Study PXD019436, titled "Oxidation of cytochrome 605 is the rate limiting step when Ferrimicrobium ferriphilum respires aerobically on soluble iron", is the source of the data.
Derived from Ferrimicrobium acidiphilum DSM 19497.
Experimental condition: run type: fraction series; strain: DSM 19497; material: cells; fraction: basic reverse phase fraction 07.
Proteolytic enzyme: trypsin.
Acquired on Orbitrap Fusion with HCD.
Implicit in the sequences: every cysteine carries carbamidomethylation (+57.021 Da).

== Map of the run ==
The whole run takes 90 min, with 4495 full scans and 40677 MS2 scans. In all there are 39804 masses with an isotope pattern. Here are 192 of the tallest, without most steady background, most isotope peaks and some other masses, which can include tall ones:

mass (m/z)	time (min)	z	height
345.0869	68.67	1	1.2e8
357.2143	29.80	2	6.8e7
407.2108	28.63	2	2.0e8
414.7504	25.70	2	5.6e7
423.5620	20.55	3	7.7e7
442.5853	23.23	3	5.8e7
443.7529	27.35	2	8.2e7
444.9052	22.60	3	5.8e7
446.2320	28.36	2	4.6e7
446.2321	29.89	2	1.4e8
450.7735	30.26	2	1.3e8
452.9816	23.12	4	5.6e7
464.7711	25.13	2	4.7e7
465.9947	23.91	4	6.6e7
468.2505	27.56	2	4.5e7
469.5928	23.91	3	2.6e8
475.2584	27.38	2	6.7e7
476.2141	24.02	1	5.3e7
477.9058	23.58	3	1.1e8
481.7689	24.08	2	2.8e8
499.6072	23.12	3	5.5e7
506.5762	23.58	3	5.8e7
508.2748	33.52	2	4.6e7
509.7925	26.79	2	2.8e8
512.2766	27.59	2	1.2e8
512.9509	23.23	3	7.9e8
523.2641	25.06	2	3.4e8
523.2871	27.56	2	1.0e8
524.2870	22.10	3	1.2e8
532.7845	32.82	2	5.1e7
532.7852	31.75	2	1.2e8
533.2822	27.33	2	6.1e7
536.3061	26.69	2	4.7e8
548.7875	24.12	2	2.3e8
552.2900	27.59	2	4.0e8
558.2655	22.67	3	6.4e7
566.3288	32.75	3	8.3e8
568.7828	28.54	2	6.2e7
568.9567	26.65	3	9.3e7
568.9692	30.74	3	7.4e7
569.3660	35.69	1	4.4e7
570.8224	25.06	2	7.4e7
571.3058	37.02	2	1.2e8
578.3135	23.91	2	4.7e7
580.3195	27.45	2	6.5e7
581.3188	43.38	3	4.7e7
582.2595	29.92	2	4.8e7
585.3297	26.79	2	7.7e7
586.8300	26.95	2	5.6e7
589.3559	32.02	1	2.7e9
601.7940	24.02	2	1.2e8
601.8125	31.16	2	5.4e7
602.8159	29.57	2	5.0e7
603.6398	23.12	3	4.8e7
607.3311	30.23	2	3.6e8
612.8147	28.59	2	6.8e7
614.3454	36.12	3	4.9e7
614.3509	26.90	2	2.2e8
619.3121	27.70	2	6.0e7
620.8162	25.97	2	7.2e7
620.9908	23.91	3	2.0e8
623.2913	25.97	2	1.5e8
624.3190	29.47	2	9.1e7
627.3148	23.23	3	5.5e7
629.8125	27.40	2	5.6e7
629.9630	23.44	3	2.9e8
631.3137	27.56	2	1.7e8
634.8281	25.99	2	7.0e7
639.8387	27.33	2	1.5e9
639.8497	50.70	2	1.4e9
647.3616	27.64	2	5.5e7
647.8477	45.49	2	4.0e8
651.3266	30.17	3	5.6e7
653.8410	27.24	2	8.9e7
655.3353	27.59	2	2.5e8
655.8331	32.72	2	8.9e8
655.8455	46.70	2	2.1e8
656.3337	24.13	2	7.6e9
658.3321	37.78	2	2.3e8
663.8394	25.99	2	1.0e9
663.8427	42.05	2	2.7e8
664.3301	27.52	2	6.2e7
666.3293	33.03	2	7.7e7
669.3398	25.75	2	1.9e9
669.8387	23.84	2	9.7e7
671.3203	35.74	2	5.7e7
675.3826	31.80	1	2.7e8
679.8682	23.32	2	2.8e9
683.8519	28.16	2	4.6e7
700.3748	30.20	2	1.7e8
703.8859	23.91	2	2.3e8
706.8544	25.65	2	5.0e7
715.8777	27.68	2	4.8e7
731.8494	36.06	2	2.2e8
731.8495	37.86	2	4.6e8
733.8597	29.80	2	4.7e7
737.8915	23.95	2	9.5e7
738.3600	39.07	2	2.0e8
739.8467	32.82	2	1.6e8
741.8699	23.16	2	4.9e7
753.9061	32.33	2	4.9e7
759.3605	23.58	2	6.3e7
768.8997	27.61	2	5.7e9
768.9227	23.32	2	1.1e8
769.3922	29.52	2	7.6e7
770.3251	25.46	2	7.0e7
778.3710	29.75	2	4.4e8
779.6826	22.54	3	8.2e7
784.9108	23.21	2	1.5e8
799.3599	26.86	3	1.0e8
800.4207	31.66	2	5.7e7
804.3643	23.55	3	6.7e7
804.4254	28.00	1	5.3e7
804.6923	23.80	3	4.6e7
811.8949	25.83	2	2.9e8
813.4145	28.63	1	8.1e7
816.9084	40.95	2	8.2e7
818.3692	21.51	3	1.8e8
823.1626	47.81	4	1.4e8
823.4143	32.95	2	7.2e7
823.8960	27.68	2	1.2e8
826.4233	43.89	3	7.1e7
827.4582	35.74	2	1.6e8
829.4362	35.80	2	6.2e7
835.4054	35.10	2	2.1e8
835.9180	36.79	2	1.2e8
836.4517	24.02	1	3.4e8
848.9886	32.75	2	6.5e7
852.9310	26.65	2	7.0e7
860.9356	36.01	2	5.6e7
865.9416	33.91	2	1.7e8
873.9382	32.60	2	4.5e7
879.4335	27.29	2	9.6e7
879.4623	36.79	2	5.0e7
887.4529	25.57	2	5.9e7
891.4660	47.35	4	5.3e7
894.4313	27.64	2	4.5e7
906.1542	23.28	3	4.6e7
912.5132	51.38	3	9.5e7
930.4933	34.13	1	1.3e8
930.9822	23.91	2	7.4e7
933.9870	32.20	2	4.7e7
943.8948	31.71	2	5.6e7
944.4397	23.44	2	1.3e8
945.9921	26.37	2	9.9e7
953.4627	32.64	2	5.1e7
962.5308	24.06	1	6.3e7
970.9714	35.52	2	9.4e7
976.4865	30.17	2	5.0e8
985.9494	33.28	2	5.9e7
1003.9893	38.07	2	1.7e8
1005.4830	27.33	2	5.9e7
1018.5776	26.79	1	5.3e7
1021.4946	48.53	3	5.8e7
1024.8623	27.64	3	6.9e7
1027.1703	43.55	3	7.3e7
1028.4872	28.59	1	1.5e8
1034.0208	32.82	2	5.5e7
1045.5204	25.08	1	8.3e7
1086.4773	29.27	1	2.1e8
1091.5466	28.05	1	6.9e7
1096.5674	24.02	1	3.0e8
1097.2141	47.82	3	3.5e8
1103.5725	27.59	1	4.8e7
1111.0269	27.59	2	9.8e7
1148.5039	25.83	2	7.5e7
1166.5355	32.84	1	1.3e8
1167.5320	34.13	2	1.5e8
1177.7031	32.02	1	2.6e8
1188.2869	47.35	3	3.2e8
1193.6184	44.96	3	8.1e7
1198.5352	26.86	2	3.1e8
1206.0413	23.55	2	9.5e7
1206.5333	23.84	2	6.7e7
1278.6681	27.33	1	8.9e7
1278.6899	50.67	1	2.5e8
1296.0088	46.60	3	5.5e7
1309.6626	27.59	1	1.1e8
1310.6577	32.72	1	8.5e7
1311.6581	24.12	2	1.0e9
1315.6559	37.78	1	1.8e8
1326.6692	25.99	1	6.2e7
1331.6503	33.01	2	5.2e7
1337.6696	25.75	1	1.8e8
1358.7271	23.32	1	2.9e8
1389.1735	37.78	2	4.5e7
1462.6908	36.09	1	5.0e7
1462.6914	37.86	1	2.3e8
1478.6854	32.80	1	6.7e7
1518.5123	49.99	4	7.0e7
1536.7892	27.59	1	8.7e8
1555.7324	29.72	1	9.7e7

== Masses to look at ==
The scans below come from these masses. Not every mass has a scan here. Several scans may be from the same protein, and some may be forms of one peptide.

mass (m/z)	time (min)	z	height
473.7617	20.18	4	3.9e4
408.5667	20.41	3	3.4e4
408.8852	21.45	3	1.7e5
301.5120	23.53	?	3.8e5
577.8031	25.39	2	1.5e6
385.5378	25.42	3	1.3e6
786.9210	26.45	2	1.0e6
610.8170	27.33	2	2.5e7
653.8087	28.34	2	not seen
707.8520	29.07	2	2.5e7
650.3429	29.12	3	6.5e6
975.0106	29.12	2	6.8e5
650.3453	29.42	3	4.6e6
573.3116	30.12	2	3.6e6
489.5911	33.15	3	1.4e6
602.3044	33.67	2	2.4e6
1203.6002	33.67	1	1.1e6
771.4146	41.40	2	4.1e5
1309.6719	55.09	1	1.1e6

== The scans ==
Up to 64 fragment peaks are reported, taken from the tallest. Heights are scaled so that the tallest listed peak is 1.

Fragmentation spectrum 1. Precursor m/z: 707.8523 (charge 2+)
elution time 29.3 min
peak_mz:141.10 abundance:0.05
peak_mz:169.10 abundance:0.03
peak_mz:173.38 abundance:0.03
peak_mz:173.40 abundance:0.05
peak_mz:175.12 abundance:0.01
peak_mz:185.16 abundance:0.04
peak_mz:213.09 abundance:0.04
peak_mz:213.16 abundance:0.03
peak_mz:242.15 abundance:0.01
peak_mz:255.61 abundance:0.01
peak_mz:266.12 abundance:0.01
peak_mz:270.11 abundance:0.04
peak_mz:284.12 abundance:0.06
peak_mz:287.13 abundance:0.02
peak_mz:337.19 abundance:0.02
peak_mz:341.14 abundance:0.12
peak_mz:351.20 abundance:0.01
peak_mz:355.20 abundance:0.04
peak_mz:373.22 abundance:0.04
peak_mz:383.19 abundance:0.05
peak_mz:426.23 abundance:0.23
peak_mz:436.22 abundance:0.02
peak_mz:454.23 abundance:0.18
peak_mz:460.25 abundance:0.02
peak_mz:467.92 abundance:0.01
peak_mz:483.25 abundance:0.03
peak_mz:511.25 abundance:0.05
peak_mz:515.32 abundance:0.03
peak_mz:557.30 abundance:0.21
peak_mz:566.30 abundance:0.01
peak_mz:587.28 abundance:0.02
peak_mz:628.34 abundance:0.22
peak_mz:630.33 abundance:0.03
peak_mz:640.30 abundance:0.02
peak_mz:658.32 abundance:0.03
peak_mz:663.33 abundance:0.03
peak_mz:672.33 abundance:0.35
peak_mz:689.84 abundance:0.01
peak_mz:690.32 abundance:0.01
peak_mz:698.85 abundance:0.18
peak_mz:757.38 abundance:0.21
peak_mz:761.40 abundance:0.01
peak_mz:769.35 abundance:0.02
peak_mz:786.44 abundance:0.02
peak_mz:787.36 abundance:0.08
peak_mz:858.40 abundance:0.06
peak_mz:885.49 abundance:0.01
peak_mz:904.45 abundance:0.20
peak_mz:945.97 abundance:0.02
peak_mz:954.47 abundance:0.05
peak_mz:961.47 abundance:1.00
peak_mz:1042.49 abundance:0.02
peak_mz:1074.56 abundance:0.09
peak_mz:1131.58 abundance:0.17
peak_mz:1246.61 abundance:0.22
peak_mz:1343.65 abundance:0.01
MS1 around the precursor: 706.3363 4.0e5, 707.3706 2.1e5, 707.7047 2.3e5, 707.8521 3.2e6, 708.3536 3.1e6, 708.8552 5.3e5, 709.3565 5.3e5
Peptide call: APDGIGFEAPSPTR (confidence 99%)
Source protein: Large ribosomal subunit protein uL6 (rplF, A0A0D8FYR3)
Peak identities: 175.12 -> y1; 373.22 -> y3; 460.25 -> y4; 557.30 -> y5; 628.34 -> y6; 757.38 -> y7; 904.45 -> y8; 961.47 -> y9; 1074.56 -> y10; 1131.58 -> y11; 566.30 -> y11²⁺; 1246.61 -> y12; 672.33 -> y13²⁺; 169.10 -> b2; 284.12 -> b3; 341.14 -> b4; 454.23 -> b5; 511.25 -> b6; 658.32 -> b7; 787.36 -> b8; 858.40 -> b9; 1042.49 -> b11; 663.33 -> y13-H2O²⁺; 266.12 -> b3-H2O; 436.22 -> b5-H2O; 769.35 -> b8-H2O; 141.10 -> a2; 426.23 -> a5; 483.25 -> a6; 630.33 -> a7; 698.85 -> p-H2O²⁺; 213.09 -> internal-PD; 270.11 -> internal-PDG; 383.19 -> internal-PDGI; 587.28 -> internal-PDGIGF

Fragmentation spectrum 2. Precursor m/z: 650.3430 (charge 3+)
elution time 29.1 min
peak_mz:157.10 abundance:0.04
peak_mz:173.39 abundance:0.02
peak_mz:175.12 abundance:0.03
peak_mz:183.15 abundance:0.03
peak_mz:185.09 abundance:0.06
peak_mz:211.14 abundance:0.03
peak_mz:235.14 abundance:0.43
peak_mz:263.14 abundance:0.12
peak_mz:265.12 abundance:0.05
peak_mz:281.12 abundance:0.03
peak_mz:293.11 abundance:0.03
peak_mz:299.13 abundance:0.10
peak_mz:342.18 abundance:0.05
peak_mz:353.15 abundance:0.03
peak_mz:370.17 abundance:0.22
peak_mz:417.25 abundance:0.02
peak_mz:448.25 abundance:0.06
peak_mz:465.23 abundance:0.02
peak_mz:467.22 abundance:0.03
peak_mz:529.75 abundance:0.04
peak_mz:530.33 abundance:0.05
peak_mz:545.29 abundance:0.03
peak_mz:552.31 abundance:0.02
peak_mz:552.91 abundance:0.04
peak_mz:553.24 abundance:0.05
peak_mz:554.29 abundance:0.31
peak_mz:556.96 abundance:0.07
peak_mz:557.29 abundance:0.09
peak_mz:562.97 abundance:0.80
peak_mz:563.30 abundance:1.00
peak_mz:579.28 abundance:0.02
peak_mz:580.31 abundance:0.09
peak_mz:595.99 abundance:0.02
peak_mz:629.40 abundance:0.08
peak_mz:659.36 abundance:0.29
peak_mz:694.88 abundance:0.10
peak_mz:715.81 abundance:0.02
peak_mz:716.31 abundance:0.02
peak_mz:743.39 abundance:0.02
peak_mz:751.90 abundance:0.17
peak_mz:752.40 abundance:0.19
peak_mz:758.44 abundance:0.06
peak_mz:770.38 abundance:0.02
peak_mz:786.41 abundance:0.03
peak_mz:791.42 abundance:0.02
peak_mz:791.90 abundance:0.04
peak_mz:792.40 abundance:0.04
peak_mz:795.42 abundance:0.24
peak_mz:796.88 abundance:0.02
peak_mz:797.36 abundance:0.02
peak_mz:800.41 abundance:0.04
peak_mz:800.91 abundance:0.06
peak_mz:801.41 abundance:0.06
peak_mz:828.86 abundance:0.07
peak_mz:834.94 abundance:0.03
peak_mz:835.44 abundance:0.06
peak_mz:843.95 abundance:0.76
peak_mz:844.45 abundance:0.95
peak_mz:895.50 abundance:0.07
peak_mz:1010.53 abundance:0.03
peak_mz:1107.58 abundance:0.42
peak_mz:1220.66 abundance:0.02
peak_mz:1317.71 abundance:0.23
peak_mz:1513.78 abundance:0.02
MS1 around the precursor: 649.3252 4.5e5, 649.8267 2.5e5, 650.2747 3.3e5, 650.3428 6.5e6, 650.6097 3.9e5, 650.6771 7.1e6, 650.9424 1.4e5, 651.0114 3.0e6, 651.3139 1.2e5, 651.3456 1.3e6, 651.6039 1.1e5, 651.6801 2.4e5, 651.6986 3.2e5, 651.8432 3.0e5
Peptide call: YVPSNAPIPDHEVIIER (confidence 99%)
Source protein: Translation initiation factor IF-2 (infB, A0A0D8FYI4)
Peak identities: 175.12 -> y1; 417.25 -> y3; 530.33 -> y4; 629.40 -> y5; 758.44 -> y6; 895.50 -> y7; 448.25 -> y7²⁺; 1010.53 -> y8; 1107.58 -> y9; 554.29 -> y9²⁺; 1220.66 -> y10; 1317.71 -> y11; 659.36 -> y11²⁺; 694.88 -> y12²⁺; 751.90 -> y13²⁺; 795.42 -> y14²⁺; 843.95 -> y15²⁺; 562.97 -> y15³⁺; 595.99 -> y16³⁺; 263.14 -> b2; 545.29 -> y9-H2O²⁺; 743.39 -> y13-NH3²⁺; 786.41 -> y14-H2O²⁺; 834.94 -> y15-H2O²⁺; 835.44 -> y15-NH3²⁺; 235.14 -> a2; 157.10 -> internal-PS-CO; 183.15 -> internal-PI-CO; 185.09 -> internal-PS; 211.14 -> internal-PI; 281.12 -> internal-PSN-H2O; 299.13 -> internal-PSN; 370.17 -> internal-PSNA; 467.22 -> internal-PSNAP; 580.31 -> internal-PSNAPI; 563.30 -> y15³⁺ isotope; 752.40 -> y13²⁺ isotope; 844.45 -> y15²⁺ isotope

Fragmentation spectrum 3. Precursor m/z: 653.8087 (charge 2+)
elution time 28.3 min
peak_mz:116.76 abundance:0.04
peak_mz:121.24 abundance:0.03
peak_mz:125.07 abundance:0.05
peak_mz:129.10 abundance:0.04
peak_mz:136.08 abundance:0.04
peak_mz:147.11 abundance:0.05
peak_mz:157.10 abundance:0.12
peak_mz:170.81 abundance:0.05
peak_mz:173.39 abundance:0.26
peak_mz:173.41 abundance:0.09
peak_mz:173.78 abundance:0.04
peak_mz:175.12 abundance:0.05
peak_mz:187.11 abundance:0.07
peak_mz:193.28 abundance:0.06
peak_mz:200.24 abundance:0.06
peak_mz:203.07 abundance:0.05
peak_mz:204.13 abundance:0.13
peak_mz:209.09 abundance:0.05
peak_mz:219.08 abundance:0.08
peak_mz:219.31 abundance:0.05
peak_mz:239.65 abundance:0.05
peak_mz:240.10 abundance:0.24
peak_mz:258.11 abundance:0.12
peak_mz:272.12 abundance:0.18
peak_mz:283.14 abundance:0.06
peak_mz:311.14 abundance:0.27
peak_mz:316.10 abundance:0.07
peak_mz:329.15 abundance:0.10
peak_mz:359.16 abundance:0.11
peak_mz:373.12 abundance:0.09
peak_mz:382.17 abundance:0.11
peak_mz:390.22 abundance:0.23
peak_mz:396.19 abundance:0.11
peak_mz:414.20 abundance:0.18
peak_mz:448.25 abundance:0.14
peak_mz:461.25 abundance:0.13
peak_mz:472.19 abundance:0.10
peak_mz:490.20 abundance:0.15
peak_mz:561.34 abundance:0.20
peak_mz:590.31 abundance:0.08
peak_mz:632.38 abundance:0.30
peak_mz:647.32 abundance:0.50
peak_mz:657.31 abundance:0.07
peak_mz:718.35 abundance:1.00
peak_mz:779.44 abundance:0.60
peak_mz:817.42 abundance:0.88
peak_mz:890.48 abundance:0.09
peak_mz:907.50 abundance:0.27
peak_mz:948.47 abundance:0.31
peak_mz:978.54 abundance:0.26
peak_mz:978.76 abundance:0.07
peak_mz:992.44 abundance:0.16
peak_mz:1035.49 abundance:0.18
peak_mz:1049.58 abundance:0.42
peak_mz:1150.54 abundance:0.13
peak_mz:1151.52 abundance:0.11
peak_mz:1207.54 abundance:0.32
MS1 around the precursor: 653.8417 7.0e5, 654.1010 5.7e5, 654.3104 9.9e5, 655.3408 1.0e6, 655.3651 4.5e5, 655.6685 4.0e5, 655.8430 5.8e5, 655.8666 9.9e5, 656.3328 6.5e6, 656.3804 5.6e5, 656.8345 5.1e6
Peptide call: VGDSMVAGQ[+0.9840]AWGK (confidence 98%)
Source protein: Translation initiation factor IF-2 (infB, A0A0D8FYI4)
Peak identities: 147.11 -> y1; 204.13 -> y2; 390.22 -> y3; 461.25 -> y4; 647.32 -> y6; 718.35 -> y7; 817.42 -> y8; 948.47 -> y9; 1035.49 -> y10; 1150.54 -> y11; 1207.54 -> y12; 157.10 -> b2; 272.12 -> b3; 359.16 -> b4; 490.20 -> b5; 187.11 -> y2-NH3; 472.19 -> b5-H2O; 129.10 -> a2; 203.07 -> internal-DS; 219.08 -> internal-SM; 258.11 -> internal-AGQ[+0.9840]; 329.15 -> internal-AGQ[+0.9840]A

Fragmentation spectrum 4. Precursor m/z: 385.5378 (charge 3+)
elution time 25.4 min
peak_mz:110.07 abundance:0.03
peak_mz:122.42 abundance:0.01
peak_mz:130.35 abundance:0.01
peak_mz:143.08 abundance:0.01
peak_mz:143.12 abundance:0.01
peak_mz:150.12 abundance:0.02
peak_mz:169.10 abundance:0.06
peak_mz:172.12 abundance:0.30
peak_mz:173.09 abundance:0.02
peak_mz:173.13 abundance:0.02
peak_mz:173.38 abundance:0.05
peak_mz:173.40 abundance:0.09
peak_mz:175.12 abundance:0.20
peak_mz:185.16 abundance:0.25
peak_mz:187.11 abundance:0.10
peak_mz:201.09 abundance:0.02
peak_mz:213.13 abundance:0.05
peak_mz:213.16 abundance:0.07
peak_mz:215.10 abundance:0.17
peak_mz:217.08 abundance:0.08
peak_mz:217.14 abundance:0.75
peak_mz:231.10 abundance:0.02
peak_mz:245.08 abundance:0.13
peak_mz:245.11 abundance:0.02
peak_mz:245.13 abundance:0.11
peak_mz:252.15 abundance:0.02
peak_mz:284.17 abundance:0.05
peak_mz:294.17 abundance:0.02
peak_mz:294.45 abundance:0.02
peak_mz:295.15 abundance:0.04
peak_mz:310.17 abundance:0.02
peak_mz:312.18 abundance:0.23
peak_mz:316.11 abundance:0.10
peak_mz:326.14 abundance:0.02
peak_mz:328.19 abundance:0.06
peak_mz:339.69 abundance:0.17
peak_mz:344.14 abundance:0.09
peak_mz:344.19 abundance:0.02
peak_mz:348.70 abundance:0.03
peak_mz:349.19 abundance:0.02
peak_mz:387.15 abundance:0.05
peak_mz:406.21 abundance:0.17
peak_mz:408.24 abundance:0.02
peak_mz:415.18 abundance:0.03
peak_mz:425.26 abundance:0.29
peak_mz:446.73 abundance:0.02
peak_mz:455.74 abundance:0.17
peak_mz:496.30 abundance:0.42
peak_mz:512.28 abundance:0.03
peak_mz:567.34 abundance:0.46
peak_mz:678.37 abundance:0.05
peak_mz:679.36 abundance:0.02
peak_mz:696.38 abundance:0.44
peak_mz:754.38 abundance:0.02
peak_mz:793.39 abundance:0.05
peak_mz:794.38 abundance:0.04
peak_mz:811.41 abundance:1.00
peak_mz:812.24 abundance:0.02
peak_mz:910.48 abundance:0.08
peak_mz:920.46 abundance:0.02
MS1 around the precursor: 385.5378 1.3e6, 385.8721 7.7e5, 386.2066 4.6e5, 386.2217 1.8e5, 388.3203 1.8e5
Peptide call: MLVDEAALHR (confidence 99%)
Source protein: Putative hydrolase YxeP (yxeP, A0A0D8FXT0)
Peak identities: 175.12 -> y1; 312.18 -> y2; 425.26 -> y3; 213.13 -> y3²⁺; 496.30 -> y4; 567.34 -> y5; 284.17 -> y5²⁺; 696.38 -> y6; 348.70 -> y6²⁺; 811.41 -> y7; 406.21 -> y7²⁺; 910.48 -> y8; 455.74 -> y8²⁺; 512.28 -> y9²⁺; 245.13 -> b2; 294.17 -> y2-H2O; 295.15 -> y2-NH3; 408.24 -> y3-NH3; 678.37 -> y6-H2O; 679.36 -> y6-NH3; 339.69 -> y6-H2O²⁺; 793.39 -> y7-H2O; 794.38 -> y7-NH3; 446.73 -> y8-H2O²⁺; 217.14 -> a2; 143.08 -> internal-AA; 173.09 -> internal-EA-CO; 185.16 -> internal-LV-CO; 187.11 -> internal-VD-CO; 201.09 -> internal-EA; 213.16 -> internal-LV; 215.10 -> internal-VD; 217.08 -> internal-DE-CO; 245.08 -> internal-DE; 316.11 -> internal-DEA; 326.14 -> internal-VDE-H2O; 328.19 -> internal-LVD; 344.14 -> internal-VDE; 387.15 -> internal-DEAA; 415.18 -> internal-VDEA; 110.07 -> imm H

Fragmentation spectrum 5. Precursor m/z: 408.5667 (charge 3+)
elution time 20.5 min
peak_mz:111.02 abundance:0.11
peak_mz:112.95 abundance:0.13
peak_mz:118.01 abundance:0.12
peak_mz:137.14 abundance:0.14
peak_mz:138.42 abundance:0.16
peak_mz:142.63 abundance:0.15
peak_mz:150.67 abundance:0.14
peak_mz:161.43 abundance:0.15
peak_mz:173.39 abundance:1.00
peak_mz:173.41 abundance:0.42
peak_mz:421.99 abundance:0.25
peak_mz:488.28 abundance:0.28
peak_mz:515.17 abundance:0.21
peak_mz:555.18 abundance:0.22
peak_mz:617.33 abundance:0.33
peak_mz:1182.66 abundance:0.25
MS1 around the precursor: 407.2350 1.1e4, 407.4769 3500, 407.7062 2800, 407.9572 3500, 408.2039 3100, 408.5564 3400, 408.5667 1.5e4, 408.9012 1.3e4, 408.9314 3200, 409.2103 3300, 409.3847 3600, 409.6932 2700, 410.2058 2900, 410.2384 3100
Peptide call: RIHSIELAER (confidence 60%)
Source protein: tRNA pseudouridine synthase A (truA, A0A0D8FX01), if the peptide is right
Peak identities: 488.28 -> y4; 617.33 -> y5

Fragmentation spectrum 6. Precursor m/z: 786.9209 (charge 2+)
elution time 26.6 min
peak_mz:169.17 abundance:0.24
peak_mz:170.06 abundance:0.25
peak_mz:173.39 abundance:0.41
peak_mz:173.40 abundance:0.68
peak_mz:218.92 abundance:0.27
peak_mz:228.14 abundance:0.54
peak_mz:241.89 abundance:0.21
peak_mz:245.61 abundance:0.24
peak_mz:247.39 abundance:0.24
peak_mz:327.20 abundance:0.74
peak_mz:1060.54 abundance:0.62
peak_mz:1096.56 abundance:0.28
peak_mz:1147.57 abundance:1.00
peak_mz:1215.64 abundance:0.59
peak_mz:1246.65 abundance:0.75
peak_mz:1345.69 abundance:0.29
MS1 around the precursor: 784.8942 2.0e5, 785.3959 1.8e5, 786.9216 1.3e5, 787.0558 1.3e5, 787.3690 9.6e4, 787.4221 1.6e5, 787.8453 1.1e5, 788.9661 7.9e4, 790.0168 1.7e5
Peptide call: VQVVSGGGSSVAEQLR (confidence 90%)
Source protein: Cell division protein SepF (sepF, A0A0D8FWK0)
Peak identities: 1060.54 -> y11; 1147.57 -> y12; 1246.65 -> y13; 1345.69 -> y14; 228.14 -> b2; 327.20 -> b3

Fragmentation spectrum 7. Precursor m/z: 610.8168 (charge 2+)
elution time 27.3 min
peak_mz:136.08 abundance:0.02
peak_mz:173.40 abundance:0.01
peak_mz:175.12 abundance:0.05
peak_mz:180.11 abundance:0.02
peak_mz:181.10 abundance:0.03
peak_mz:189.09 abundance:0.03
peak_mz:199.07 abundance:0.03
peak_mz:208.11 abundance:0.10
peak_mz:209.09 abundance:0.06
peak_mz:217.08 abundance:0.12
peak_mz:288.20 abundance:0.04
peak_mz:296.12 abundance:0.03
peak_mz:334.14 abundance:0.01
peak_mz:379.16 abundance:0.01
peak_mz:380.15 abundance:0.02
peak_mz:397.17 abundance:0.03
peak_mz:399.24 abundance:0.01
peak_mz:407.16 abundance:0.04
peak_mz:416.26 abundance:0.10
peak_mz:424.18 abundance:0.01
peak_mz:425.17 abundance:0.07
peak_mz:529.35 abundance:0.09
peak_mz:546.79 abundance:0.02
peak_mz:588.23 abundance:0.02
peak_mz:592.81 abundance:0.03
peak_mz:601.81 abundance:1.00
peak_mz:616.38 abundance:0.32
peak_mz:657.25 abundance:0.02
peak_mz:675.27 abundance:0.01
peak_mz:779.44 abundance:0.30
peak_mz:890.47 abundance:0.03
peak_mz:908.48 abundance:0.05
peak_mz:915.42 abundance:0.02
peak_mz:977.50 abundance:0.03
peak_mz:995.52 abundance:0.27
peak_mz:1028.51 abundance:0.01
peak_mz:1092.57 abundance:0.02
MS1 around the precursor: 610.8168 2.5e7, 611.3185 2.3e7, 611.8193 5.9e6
Peptide call: QPSEYSIQLR (confidence 99%)
Source protein: Small ribosomal subunit protein uS4 (rpsD, A0A0D8FYR5)
Peak identities: 175.12 -> y1; 288.20 -> y2; 416.26 -> y3; 529.35 -> y4; 616.38 -> y5; 779.44 -> y6; 908.48 -> y7; 995.52 -> y8; 1092.57 -> y9; 546.79 -> y9²⁺; 399.24 -> y3-NH3; 890.47 -> y7-H2O; 977.50 -> y8-H2O; 208.11 -> b2-H2O; 209.09 -> b2-NH3; 296.12 -> b3-NH3; 424.18 -> b4-H2O; 425.17 -> b4-NH3; 588.23 -> b5-NH3; 675.27 -> b6-NH3; 915.42 -> b8-H2O; 1028.51 -> b9-H2O; 601.81 -> p-H2O²⁺; 189.09 -> internal-SE-CO; 199.07 -> internal-SE-H2O; 217.08 -> internal-SE; 380.15 -> internal-SEY; 136.08 -> imm Y

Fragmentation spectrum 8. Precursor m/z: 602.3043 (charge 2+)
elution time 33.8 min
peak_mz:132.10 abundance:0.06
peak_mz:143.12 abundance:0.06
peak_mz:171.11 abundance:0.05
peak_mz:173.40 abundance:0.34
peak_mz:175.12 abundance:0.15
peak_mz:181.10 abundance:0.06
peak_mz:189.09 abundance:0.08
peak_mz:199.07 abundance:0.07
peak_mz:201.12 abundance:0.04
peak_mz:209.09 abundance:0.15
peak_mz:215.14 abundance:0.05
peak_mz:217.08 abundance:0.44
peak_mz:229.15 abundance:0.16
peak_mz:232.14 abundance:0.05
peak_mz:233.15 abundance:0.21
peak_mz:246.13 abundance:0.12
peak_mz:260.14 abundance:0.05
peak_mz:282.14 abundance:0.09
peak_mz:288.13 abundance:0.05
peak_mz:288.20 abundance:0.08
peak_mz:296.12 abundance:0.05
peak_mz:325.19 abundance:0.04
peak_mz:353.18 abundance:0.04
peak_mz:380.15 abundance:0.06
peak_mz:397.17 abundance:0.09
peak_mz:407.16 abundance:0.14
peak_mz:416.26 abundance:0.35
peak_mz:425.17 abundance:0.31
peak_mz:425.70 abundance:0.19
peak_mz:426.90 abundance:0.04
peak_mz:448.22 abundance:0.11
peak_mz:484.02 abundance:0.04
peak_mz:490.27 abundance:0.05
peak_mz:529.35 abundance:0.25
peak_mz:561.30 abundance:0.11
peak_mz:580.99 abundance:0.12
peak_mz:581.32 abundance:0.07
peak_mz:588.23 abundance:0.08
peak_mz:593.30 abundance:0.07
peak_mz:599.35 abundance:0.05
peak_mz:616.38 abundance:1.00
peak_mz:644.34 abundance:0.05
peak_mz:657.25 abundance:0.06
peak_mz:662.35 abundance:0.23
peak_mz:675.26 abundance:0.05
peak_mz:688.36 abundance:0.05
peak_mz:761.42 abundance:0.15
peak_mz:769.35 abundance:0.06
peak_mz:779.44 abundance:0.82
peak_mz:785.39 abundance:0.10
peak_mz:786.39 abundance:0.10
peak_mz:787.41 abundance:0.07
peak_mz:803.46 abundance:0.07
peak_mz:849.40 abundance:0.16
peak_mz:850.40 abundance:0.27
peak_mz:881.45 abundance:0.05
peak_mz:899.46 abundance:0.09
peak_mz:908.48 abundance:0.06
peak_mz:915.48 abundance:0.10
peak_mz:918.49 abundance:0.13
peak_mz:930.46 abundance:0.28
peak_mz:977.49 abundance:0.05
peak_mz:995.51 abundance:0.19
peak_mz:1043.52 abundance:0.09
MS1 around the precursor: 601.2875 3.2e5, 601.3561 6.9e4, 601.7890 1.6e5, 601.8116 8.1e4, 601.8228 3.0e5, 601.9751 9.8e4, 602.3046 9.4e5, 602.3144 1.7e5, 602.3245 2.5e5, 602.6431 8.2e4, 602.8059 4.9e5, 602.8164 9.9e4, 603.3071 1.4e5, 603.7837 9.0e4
Compared with scan 7, the neutral mass is about 17.02 Da lighter. Recurring here: that scan's y1, y2, y3, y4, y5, y6, y7 and y8.
Peptide call: [-17.0265]-QPSEYSIQLR (confidence 99%)
Source protein: Small ribosomal subunit protein uS4 (rpsD, A0A0D8FYR5)
Peak identities: 175.12 -> y1; 288.20 -> y2; 416.26 -> y3; 529.35 -> y4; 616.38 -> y5; 779.44 -> y6; 908.48 -> y7; 995.51 -> y8; 209.09 -> b2; 296.12 -> b3; 425.17 -> b4; 588.23 -> b5; 675.26 -> b6; 599.35 -> y5-NH3; 407.16 -> b4-H2O; 657.25 -> b6-H2O; 181.10 -> a2; 397.17 -> a4; 593.30 -> p-H2O²⁺; 189.09 -> internal-SE-CO; 199.07 -> internal-SE-H2O; 201.12 -> internal-SI; 217.08 -> internal-SE; 380.15 -> internal-SEY

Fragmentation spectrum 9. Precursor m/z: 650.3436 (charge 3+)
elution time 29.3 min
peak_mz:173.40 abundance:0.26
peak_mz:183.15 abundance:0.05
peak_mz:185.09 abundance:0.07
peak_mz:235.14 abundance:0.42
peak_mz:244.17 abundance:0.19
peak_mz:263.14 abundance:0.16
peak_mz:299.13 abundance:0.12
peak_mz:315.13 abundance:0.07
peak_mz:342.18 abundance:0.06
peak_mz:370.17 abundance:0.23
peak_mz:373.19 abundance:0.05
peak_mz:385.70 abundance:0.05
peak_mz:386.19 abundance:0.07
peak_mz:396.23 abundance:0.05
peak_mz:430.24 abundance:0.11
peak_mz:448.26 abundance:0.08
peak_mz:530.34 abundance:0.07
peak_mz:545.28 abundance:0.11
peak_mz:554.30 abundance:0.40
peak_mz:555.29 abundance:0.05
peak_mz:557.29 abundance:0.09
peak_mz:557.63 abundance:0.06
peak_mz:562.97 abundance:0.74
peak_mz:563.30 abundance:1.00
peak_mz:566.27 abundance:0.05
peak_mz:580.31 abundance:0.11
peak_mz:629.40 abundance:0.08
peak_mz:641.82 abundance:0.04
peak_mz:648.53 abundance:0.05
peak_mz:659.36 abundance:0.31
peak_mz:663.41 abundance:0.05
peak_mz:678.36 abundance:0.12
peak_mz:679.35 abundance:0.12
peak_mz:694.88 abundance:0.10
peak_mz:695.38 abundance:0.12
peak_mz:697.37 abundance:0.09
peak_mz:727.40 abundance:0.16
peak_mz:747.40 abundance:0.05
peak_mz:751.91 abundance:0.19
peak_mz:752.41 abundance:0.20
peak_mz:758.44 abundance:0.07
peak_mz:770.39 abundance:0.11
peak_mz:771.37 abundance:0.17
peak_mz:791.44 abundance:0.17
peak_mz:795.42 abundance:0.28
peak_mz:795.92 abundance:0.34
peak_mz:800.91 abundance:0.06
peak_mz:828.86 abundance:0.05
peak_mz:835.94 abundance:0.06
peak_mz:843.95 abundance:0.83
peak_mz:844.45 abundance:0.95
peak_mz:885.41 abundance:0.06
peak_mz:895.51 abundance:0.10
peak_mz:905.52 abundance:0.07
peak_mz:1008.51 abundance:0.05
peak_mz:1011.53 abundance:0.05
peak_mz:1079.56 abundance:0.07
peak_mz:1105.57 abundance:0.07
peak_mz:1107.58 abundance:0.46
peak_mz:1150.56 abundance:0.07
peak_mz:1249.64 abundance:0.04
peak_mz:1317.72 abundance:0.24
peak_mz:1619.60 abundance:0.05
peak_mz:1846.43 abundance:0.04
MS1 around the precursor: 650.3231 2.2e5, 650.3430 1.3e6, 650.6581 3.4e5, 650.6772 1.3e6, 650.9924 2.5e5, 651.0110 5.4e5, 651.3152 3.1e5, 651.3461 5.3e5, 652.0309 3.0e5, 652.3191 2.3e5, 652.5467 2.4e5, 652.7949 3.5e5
Same precursor as scan 2 and at about the same time. The peaks in common include scan 2's y9²⁺, y11, y11²⁺, y12²⁺, y13²⁺, y14²⁺, y15²⁺ and y15³⁺.
Peptide call: YVPSNAPIPDHEVIIER (confidence 99%)
Source protein: Translation initiation factor IF-2 (infB, A0A0D8FYI4)
Peak identities: 530.34 -> y4; 629.40 -> y5; 758.44 -> y6; 895.51 -> y7; 448.26 -> y7²⁺; 1107.58 -> y9; 554.30 -> y9²⁺; 1317.72 -> y11; 659.36 -> y11²⁺; 694.88 -> y12²⁺; 751.91 -> y13²⁺; 795.42 -> y14²⁺; 843.95 -> y15²⁺; 562.97 -> y15³⁺; 263.14 -> b2; 545.28 -> y9-H2O²⁺; 342.18 -> b3-H2O; 235.14 -> a2; 299.13 -> internal-PSN; 370.17 -> internal-PSNA; 396.23 -> internal-NAPI; 580.31 -> internal-PSNAPI; 563.30 -> y15³⁺ isotope; 695.38 -> y12²⁺ isotope; 752.41 -> y13²⁺ isotope; 795.92 -> y14²⁺ isotope; 844.45 -> y15²⁺ isotope

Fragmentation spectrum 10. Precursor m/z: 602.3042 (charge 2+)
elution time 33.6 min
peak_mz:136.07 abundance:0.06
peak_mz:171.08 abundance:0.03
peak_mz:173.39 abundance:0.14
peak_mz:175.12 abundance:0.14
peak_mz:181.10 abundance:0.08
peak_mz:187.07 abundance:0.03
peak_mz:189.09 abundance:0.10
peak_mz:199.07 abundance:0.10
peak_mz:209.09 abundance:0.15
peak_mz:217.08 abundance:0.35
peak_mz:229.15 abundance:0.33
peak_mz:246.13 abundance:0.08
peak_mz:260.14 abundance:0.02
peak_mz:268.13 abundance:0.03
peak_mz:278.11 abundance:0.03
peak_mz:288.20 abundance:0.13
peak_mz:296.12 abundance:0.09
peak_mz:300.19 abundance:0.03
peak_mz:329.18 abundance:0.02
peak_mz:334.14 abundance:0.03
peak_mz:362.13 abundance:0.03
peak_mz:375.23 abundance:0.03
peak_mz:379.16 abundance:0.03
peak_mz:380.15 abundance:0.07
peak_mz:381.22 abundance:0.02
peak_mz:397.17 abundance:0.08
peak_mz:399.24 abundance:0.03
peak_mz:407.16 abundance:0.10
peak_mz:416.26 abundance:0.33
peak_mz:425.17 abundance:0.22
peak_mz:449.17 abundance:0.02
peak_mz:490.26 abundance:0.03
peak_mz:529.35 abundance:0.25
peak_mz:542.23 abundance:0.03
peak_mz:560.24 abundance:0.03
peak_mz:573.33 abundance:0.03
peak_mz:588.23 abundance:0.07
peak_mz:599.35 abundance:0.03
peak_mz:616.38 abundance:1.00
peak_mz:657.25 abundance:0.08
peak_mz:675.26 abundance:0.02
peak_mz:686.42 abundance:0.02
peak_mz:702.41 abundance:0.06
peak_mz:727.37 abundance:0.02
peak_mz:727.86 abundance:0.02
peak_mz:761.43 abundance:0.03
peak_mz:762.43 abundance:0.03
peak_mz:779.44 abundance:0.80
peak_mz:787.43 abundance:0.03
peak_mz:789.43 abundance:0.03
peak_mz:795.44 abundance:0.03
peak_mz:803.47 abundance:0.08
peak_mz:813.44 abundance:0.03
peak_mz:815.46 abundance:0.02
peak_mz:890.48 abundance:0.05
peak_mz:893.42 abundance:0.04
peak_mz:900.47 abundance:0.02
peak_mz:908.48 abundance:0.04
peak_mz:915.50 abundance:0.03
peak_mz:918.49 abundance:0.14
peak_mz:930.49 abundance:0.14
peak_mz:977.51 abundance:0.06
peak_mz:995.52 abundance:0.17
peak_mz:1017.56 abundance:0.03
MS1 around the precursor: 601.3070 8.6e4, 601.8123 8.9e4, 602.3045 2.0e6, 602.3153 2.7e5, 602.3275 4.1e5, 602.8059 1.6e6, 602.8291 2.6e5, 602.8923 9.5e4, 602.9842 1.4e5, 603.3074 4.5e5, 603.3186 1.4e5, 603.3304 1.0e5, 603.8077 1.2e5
Same precursor as scan 8 and at about the same time. Recurring here: scan 8's y1, y2, y3, y4, y5, y6, y7 and y8.
Peptide call: [-17.0265]-QPSEYSIQLR (confidence 99%)
Source protein: Small ribosomal subunit protein uS4 (rpsD, A0A0D8FYR5)
Peak identities: 175.12 -> y1; 288.20 -> y2; 416.26 -> y3; 529.35 -> y4; 616.38 -> y5; 779.44 -> y6; 908.48 -> y7; 995.52 -> y8; 209.09 -> b2; 296.12 -> b3; 425.17 -> b4; 588.23 -> b5; 675.26 -> b6; 399.24 -> y3-NH3; 599.35 -> y5-NH3; 761.43 -> y6-H2O; 381.22 -> y6-H2O²⁺; 890.48 -> y7-H2O; 977.51 -> y8-H2O; 278.11 -> b3-H2O; 407.16 -> b4-H2O; 657.25 -> b6-H2O; 181.10 -> a2; 268.13 -> a3; 397.17 -> a4; 560.24 -> a5; 189.09 -> internal-SE-CO; 199.07 -> internal-SE-H2O; 217.08 -> internal-SE; 329.18 -> internal-SIQ; 362.13 -> internal-SEY-H2O; 380.15 -> internal-SEY; 136.07 -> imm Y

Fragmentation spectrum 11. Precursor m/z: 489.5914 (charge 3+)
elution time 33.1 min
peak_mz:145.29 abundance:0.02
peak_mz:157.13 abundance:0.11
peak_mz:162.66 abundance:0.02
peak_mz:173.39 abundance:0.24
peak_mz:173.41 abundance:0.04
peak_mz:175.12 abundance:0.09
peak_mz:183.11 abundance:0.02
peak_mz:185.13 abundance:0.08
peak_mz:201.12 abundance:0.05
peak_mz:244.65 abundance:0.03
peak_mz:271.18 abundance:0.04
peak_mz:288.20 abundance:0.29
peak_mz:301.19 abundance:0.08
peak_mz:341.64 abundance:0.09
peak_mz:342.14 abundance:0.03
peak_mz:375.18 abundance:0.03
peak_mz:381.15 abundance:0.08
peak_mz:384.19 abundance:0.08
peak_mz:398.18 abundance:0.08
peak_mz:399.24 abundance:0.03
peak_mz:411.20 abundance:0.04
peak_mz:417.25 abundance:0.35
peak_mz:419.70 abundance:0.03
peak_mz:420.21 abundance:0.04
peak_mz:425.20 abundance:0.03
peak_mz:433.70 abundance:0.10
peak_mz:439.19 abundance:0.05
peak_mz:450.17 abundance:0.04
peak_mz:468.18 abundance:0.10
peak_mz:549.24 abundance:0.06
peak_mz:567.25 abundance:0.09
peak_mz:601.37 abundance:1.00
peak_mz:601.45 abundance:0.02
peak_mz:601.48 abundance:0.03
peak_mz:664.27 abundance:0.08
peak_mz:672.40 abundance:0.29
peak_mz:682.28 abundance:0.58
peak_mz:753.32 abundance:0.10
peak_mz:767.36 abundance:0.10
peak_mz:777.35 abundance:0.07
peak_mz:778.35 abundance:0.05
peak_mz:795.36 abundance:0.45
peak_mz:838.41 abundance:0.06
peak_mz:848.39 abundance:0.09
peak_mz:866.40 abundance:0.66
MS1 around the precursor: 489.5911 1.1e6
Peptide call: DQHSVDLALAELR (confidence 99%)
Source protein: Methylmalonyl-CoA mutase (scpA1, A0A0D8FXW3)
Peak identities: 175.12 -> y1; 288.20 -> y2; 417.25 -> y3; 244.65 -> y4²⁺; 601.37 -> y5; 301.19 -> y5²⁺; 672.40 -> y6; 381.15 -> b3; 468.18 -> b4; 567.25 -> b5; 682.28 -> b6; 341.64 -> b6²⁺; 795.36 -> b7; 398.18 -> b7²⁺; 866.40 -> b8; 433.70 -> b8²⁺; 271.18 -> y2-NH3; 399.24 -> y3-H2O; 450.17 -> b4-H2O; 549.24 -> b5-H2O; 664.27 -> b6-H2O; 777.35 -> b7-H2O; 848.39 -> b8-H2O; 767.36 -> a7; 157.13 -> internal-LA-CO; 185.13 -> internal-LA; 439.19 -> internal-HSVD

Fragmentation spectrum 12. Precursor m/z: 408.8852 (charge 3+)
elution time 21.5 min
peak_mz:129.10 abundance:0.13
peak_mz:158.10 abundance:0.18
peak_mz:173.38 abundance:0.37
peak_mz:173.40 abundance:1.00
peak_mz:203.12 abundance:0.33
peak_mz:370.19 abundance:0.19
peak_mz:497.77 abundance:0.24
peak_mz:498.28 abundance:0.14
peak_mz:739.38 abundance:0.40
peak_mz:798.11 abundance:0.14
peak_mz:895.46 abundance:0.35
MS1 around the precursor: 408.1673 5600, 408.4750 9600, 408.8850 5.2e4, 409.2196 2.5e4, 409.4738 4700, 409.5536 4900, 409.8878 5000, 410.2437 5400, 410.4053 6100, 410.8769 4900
Peptide call: MVVGVSEGYRK (confidence 90%)
Source protein: Large ribosomal subunit protein uL6 (rplF, A0A0D8FYR3)
Peak identities: 739.38 -> y6; 370.19 -> y6²⁺; 895.46 -> y8; 497.77 -> y9²⁺; 129.10 -> y1-H2O; 203.12 -> a2

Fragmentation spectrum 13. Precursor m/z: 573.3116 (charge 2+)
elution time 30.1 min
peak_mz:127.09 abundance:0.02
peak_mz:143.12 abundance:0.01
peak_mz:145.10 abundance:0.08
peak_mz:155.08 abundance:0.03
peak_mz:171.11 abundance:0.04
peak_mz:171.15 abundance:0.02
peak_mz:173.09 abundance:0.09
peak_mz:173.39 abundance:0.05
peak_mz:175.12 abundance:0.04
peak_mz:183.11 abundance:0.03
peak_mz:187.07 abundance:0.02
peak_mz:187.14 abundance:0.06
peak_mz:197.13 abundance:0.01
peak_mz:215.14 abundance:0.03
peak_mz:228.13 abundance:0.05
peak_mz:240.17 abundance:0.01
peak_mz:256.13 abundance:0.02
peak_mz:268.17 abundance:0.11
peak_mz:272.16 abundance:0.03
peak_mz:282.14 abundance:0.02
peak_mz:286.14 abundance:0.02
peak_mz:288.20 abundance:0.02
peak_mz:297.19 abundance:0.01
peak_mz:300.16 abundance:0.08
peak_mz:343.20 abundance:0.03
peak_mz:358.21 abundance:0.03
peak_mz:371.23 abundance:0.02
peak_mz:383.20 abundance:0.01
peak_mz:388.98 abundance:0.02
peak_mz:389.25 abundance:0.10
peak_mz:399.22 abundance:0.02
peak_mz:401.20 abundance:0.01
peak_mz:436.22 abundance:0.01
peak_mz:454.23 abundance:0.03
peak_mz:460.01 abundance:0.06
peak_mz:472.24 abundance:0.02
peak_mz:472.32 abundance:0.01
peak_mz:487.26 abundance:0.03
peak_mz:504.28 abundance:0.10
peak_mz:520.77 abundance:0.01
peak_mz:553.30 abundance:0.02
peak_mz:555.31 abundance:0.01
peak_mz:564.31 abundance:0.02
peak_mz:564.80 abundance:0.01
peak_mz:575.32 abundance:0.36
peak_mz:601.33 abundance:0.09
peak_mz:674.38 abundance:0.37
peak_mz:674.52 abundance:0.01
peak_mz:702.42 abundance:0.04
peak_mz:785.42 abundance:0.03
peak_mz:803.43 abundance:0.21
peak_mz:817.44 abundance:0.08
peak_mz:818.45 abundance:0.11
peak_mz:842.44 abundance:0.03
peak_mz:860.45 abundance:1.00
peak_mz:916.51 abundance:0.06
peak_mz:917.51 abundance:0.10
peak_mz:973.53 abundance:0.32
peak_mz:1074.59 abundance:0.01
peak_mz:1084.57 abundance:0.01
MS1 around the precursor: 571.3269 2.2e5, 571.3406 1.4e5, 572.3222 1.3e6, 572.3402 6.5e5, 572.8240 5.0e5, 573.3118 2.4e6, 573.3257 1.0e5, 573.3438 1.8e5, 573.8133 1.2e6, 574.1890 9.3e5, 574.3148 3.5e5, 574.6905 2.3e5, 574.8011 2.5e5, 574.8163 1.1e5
Peptide call: ATLGEVADTLR (confidence 99%)
Source protein: Methylmalonyl-CoA mutase (scpA1, A0A0D8FXW3)
Peak identities: 175.12 -> y1; 288.20 -> y2; 389.25 -> y3; 504.28 -> y4; 575.32 -> y5; 674.38 -> y6; 803.43 -> y7; 860.45 -> y8; 973.53 -> y9; 487.26 -> y9²⁺; 173.09 -> b2; 343.20 -> b4; 472.24 -> b5; 785.42 -> y7-H2O; 842.44 -> y8-H2O; 155.08 -> b2-H2O; 268.17 -> b3-H2O; 454.23 -> b5-H2O; 553.30 -> b6-H2O; 145.10 -> a2; 564.31 -> p-H2O²⁺; 564.80 -> p-NH3²⁺; 143.12 -> internal-LG-CO; 171.11 -> internal-LG; 187.07 -> internal-GE; 187.14 -> internal-TL-CO; 197.13 -> internal-TL-H2O; 215.14 -> internal-TL; 272.16 -> internal-TLG; 282.14 -> internal-LGE-H2O; 286.14 -> internal-GEV; 300.16 -> internal-LGE; 399.22 -> internal-LGEV; 401.20 -> internal-TLGE

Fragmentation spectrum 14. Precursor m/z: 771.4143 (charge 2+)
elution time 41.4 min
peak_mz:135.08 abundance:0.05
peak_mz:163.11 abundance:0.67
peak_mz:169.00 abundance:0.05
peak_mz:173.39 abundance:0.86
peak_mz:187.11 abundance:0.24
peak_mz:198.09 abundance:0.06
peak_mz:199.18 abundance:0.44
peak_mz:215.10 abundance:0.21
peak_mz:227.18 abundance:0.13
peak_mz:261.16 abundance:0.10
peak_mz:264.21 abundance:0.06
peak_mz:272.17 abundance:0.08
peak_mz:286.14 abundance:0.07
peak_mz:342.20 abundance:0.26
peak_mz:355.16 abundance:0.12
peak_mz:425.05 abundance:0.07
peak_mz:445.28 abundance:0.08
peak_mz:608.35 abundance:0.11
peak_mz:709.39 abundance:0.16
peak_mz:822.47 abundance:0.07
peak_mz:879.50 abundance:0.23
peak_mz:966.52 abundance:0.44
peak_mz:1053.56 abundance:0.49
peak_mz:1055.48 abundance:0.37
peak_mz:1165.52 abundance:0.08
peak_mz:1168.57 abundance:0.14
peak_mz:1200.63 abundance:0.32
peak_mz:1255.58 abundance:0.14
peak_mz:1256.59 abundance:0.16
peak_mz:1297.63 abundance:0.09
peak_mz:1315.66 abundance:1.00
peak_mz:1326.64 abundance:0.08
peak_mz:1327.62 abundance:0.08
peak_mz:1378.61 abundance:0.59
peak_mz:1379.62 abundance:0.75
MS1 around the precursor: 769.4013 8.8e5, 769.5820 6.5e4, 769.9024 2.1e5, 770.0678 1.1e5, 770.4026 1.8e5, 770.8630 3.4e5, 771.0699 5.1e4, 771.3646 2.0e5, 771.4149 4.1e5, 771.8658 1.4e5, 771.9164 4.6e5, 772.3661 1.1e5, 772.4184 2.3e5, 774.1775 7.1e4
Peptide call: IIDFSSGLTYALGGK (confidence 99%)
Source protein: Cell division protein SepF (sepF, A0A0D8FWK0)
Peak identities: 261.16 -> y3; 445.28 -> y5; 608.35 -> y6; 709.39 -> y7; 822.47 -> y8; 879.50 -> y9; 966.52 -> y10; 1053.56 -> y11; 1200.63 -> y12; 1315.66 -> y13; 227.18 -> b2; 342.20 -> b3; 1168.57 -> b11; 187.11 -> y2-NH3; 1297.63 -> y13-H2O; 199.18 -> a2

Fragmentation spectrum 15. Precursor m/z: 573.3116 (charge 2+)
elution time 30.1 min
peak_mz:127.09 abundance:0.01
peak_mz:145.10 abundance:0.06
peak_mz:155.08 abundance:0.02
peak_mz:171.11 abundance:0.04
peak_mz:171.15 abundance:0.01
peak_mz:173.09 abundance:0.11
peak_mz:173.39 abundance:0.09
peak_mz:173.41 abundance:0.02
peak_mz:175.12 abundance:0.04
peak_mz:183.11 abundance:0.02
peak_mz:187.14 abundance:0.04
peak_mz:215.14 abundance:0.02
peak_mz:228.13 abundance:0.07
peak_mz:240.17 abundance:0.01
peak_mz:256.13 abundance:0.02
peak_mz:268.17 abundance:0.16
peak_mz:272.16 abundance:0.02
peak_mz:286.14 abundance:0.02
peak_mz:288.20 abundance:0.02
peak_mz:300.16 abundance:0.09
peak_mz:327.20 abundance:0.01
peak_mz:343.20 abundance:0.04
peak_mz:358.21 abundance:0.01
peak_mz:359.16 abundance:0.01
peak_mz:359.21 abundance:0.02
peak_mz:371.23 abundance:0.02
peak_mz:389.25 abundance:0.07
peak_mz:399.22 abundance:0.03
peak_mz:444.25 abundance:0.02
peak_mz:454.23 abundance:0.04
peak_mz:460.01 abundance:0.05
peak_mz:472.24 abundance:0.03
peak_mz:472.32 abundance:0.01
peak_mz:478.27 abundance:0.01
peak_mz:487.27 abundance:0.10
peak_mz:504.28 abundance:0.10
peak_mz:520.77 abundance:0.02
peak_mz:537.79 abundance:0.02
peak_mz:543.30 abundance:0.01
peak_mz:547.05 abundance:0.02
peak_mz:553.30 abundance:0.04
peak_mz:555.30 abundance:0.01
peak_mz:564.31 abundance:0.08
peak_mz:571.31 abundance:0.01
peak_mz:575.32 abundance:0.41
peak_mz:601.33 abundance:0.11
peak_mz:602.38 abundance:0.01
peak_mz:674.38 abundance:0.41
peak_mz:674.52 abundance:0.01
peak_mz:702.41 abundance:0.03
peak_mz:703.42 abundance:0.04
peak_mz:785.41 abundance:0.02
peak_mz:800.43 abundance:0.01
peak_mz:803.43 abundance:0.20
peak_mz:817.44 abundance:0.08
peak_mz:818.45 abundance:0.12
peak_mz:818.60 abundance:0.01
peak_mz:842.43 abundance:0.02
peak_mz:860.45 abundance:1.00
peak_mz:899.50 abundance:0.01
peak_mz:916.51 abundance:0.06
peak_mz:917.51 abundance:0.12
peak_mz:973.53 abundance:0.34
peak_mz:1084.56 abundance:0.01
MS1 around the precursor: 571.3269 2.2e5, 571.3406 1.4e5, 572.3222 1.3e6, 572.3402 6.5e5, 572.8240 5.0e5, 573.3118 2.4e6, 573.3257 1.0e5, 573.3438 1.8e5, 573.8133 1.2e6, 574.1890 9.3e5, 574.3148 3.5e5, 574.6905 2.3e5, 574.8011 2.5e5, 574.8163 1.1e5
The same precursor as scan 13 and at about the same time. Recurring here: that scan's y3, y4, y5, y6, y7, y8, y9 and y9²⁺.
Peptide call: ATLGEVADTLR (confidence 99%)
Source protein: Methylmalonyl-CoA mutase (scpA1, A0A0D8FXW3)
Peak identities: 175.12 -> y1; 288.20 -> y2; 389.25 -> y3; 504.28 -> y4; 575.32 -> y5; 674.38 -> y6; 803.43 -> y7; 860.45 -> y8; 973.53 -> y9; 487.27 -> y9²⁺; 537.79 -> y10²⁺; 173.09 -> b2; 343.20 -> b4; 472.24 -> b5; 571.31 -> b6; 785.41 -> y7-H2O; 842.43 -> y8-H2O; 478.27 -> y9-H2O²⁺; 155.08 -> b2-H2O; 268.17 -> b3-H2O; 454.23 -> b5-H2O; 553.30 -> b6-H2O; 145.10 -> a2; 444.25 -> a5; 564.31 -> p-H2O²⁺; 171.11 -> internal-LG; 187.14 -> internal-TL-CO; 215.14 -> internal-TL; 272.16 -> internal-TLG; 286.14 -> internal-GEV; 300.16 -> internal-LGE; 399.22 -> internal-LGEV

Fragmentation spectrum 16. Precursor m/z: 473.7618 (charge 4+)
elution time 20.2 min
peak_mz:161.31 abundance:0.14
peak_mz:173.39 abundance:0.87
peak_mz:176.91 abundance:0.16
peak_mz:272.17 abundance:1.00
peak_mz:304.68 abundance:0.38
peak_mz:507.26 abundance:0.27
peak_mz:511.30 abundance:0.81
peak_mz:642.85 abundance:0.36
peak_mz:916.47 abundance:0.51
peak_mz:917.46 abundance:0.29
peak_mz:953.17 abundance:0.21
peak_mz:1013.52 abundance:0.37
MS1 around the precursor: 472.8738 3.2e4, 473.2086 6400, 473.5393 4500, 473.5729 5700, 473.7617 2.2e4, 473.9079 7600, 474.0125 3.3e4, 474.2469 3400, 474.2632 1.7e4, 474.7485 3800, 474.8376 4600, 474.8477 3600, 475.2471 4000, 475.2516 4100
Peptide call: SGRPIPPPPRPAANPDPR (confidence 60%)
Source protein: Translation initiation factor IF-2 (infB, A0A0D8FYI4), if the peptide is right
Peak identities: 272.17 -> y2; 642.85 -> y12²⁺; 511.30 -> b5; 304.68 -> b6²⁺

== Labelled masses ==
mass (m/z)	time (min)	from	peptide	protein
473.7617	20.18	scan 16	SGRPIPPPPRPAANPDPR (uncertain)	infB, if the peptide is right
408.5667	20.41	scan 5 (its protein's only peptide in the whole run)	RIHSIELAER (uncertain)	truA, if the peptide is right (rests on one peptide)
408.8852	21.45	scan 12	MVVGVSEGYRK	rplF
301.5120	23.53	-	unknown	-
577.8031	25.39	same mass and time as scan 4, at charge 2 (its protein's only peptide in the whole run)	MLVDEAALHR	yxeP (rests on one peptide)
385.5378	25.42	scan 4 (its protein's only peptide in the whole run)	MLVDEAALHR	yxeP (rests on one peptide)
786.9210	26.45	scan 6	VQVVSGGGSSVAEQLR	sepF
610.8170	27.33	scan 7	QPSEYSIQLR	rpsD
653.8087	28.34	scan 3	VGDSMVAGQ[+0.9840]AWGK	infB
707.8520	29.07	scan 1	APDGIGFEAPSPTR	rplF
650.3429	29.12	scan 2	YVPSNAPIPDHEVIIER	infB
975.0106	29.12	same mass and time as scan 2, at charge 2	YVPSNAPIPDHEVIIER	infB
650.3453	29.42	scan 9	YVPSNAPIPDHEVIIER	infB
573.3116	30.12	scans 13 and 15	ATLGEVADTLR	scpA1
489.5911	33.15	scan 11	DQHSVDLALAELR	scpA1
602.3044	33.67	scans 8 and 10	[-17.0265]-QPSEYSIQLR	rpsD
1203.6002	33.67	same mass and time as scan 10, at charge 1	[-17.0265]-QPSEYSIQLR	rpsD
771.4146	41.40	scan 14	IIDFSSGLTYALGGK	sepF
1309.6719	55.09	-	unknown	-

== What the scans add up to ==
- Scans 1 and 12: 2 peptides of Large ribosomal subunit protein uL6 (rplF, A0A0D8FYR3). These scans cover residues 75-85 and 118-131 of its 179 residues.
- Scans 2, 3 and 9: 2 peptides of Translation initiation factor IF-2 (infB, A0A0D8FYI4). These scans cover residues 318-334 and 620-632 of its 919 residues. Scan 16 may belong here too.
- Scans 6 and 14: 2 peptides of Cell division protein SepF (sepF, A0A0D8FWK0). These scans cover residues 43-58 and 120-134 of its 174 residues.
- Scans 11, 13 and 15: 2 peptides of Methylmalonyl-CoA mutase (scpA1, A0A0D8FXW3). These scans cover residues 471-483 and 504-514 of its 523 residues.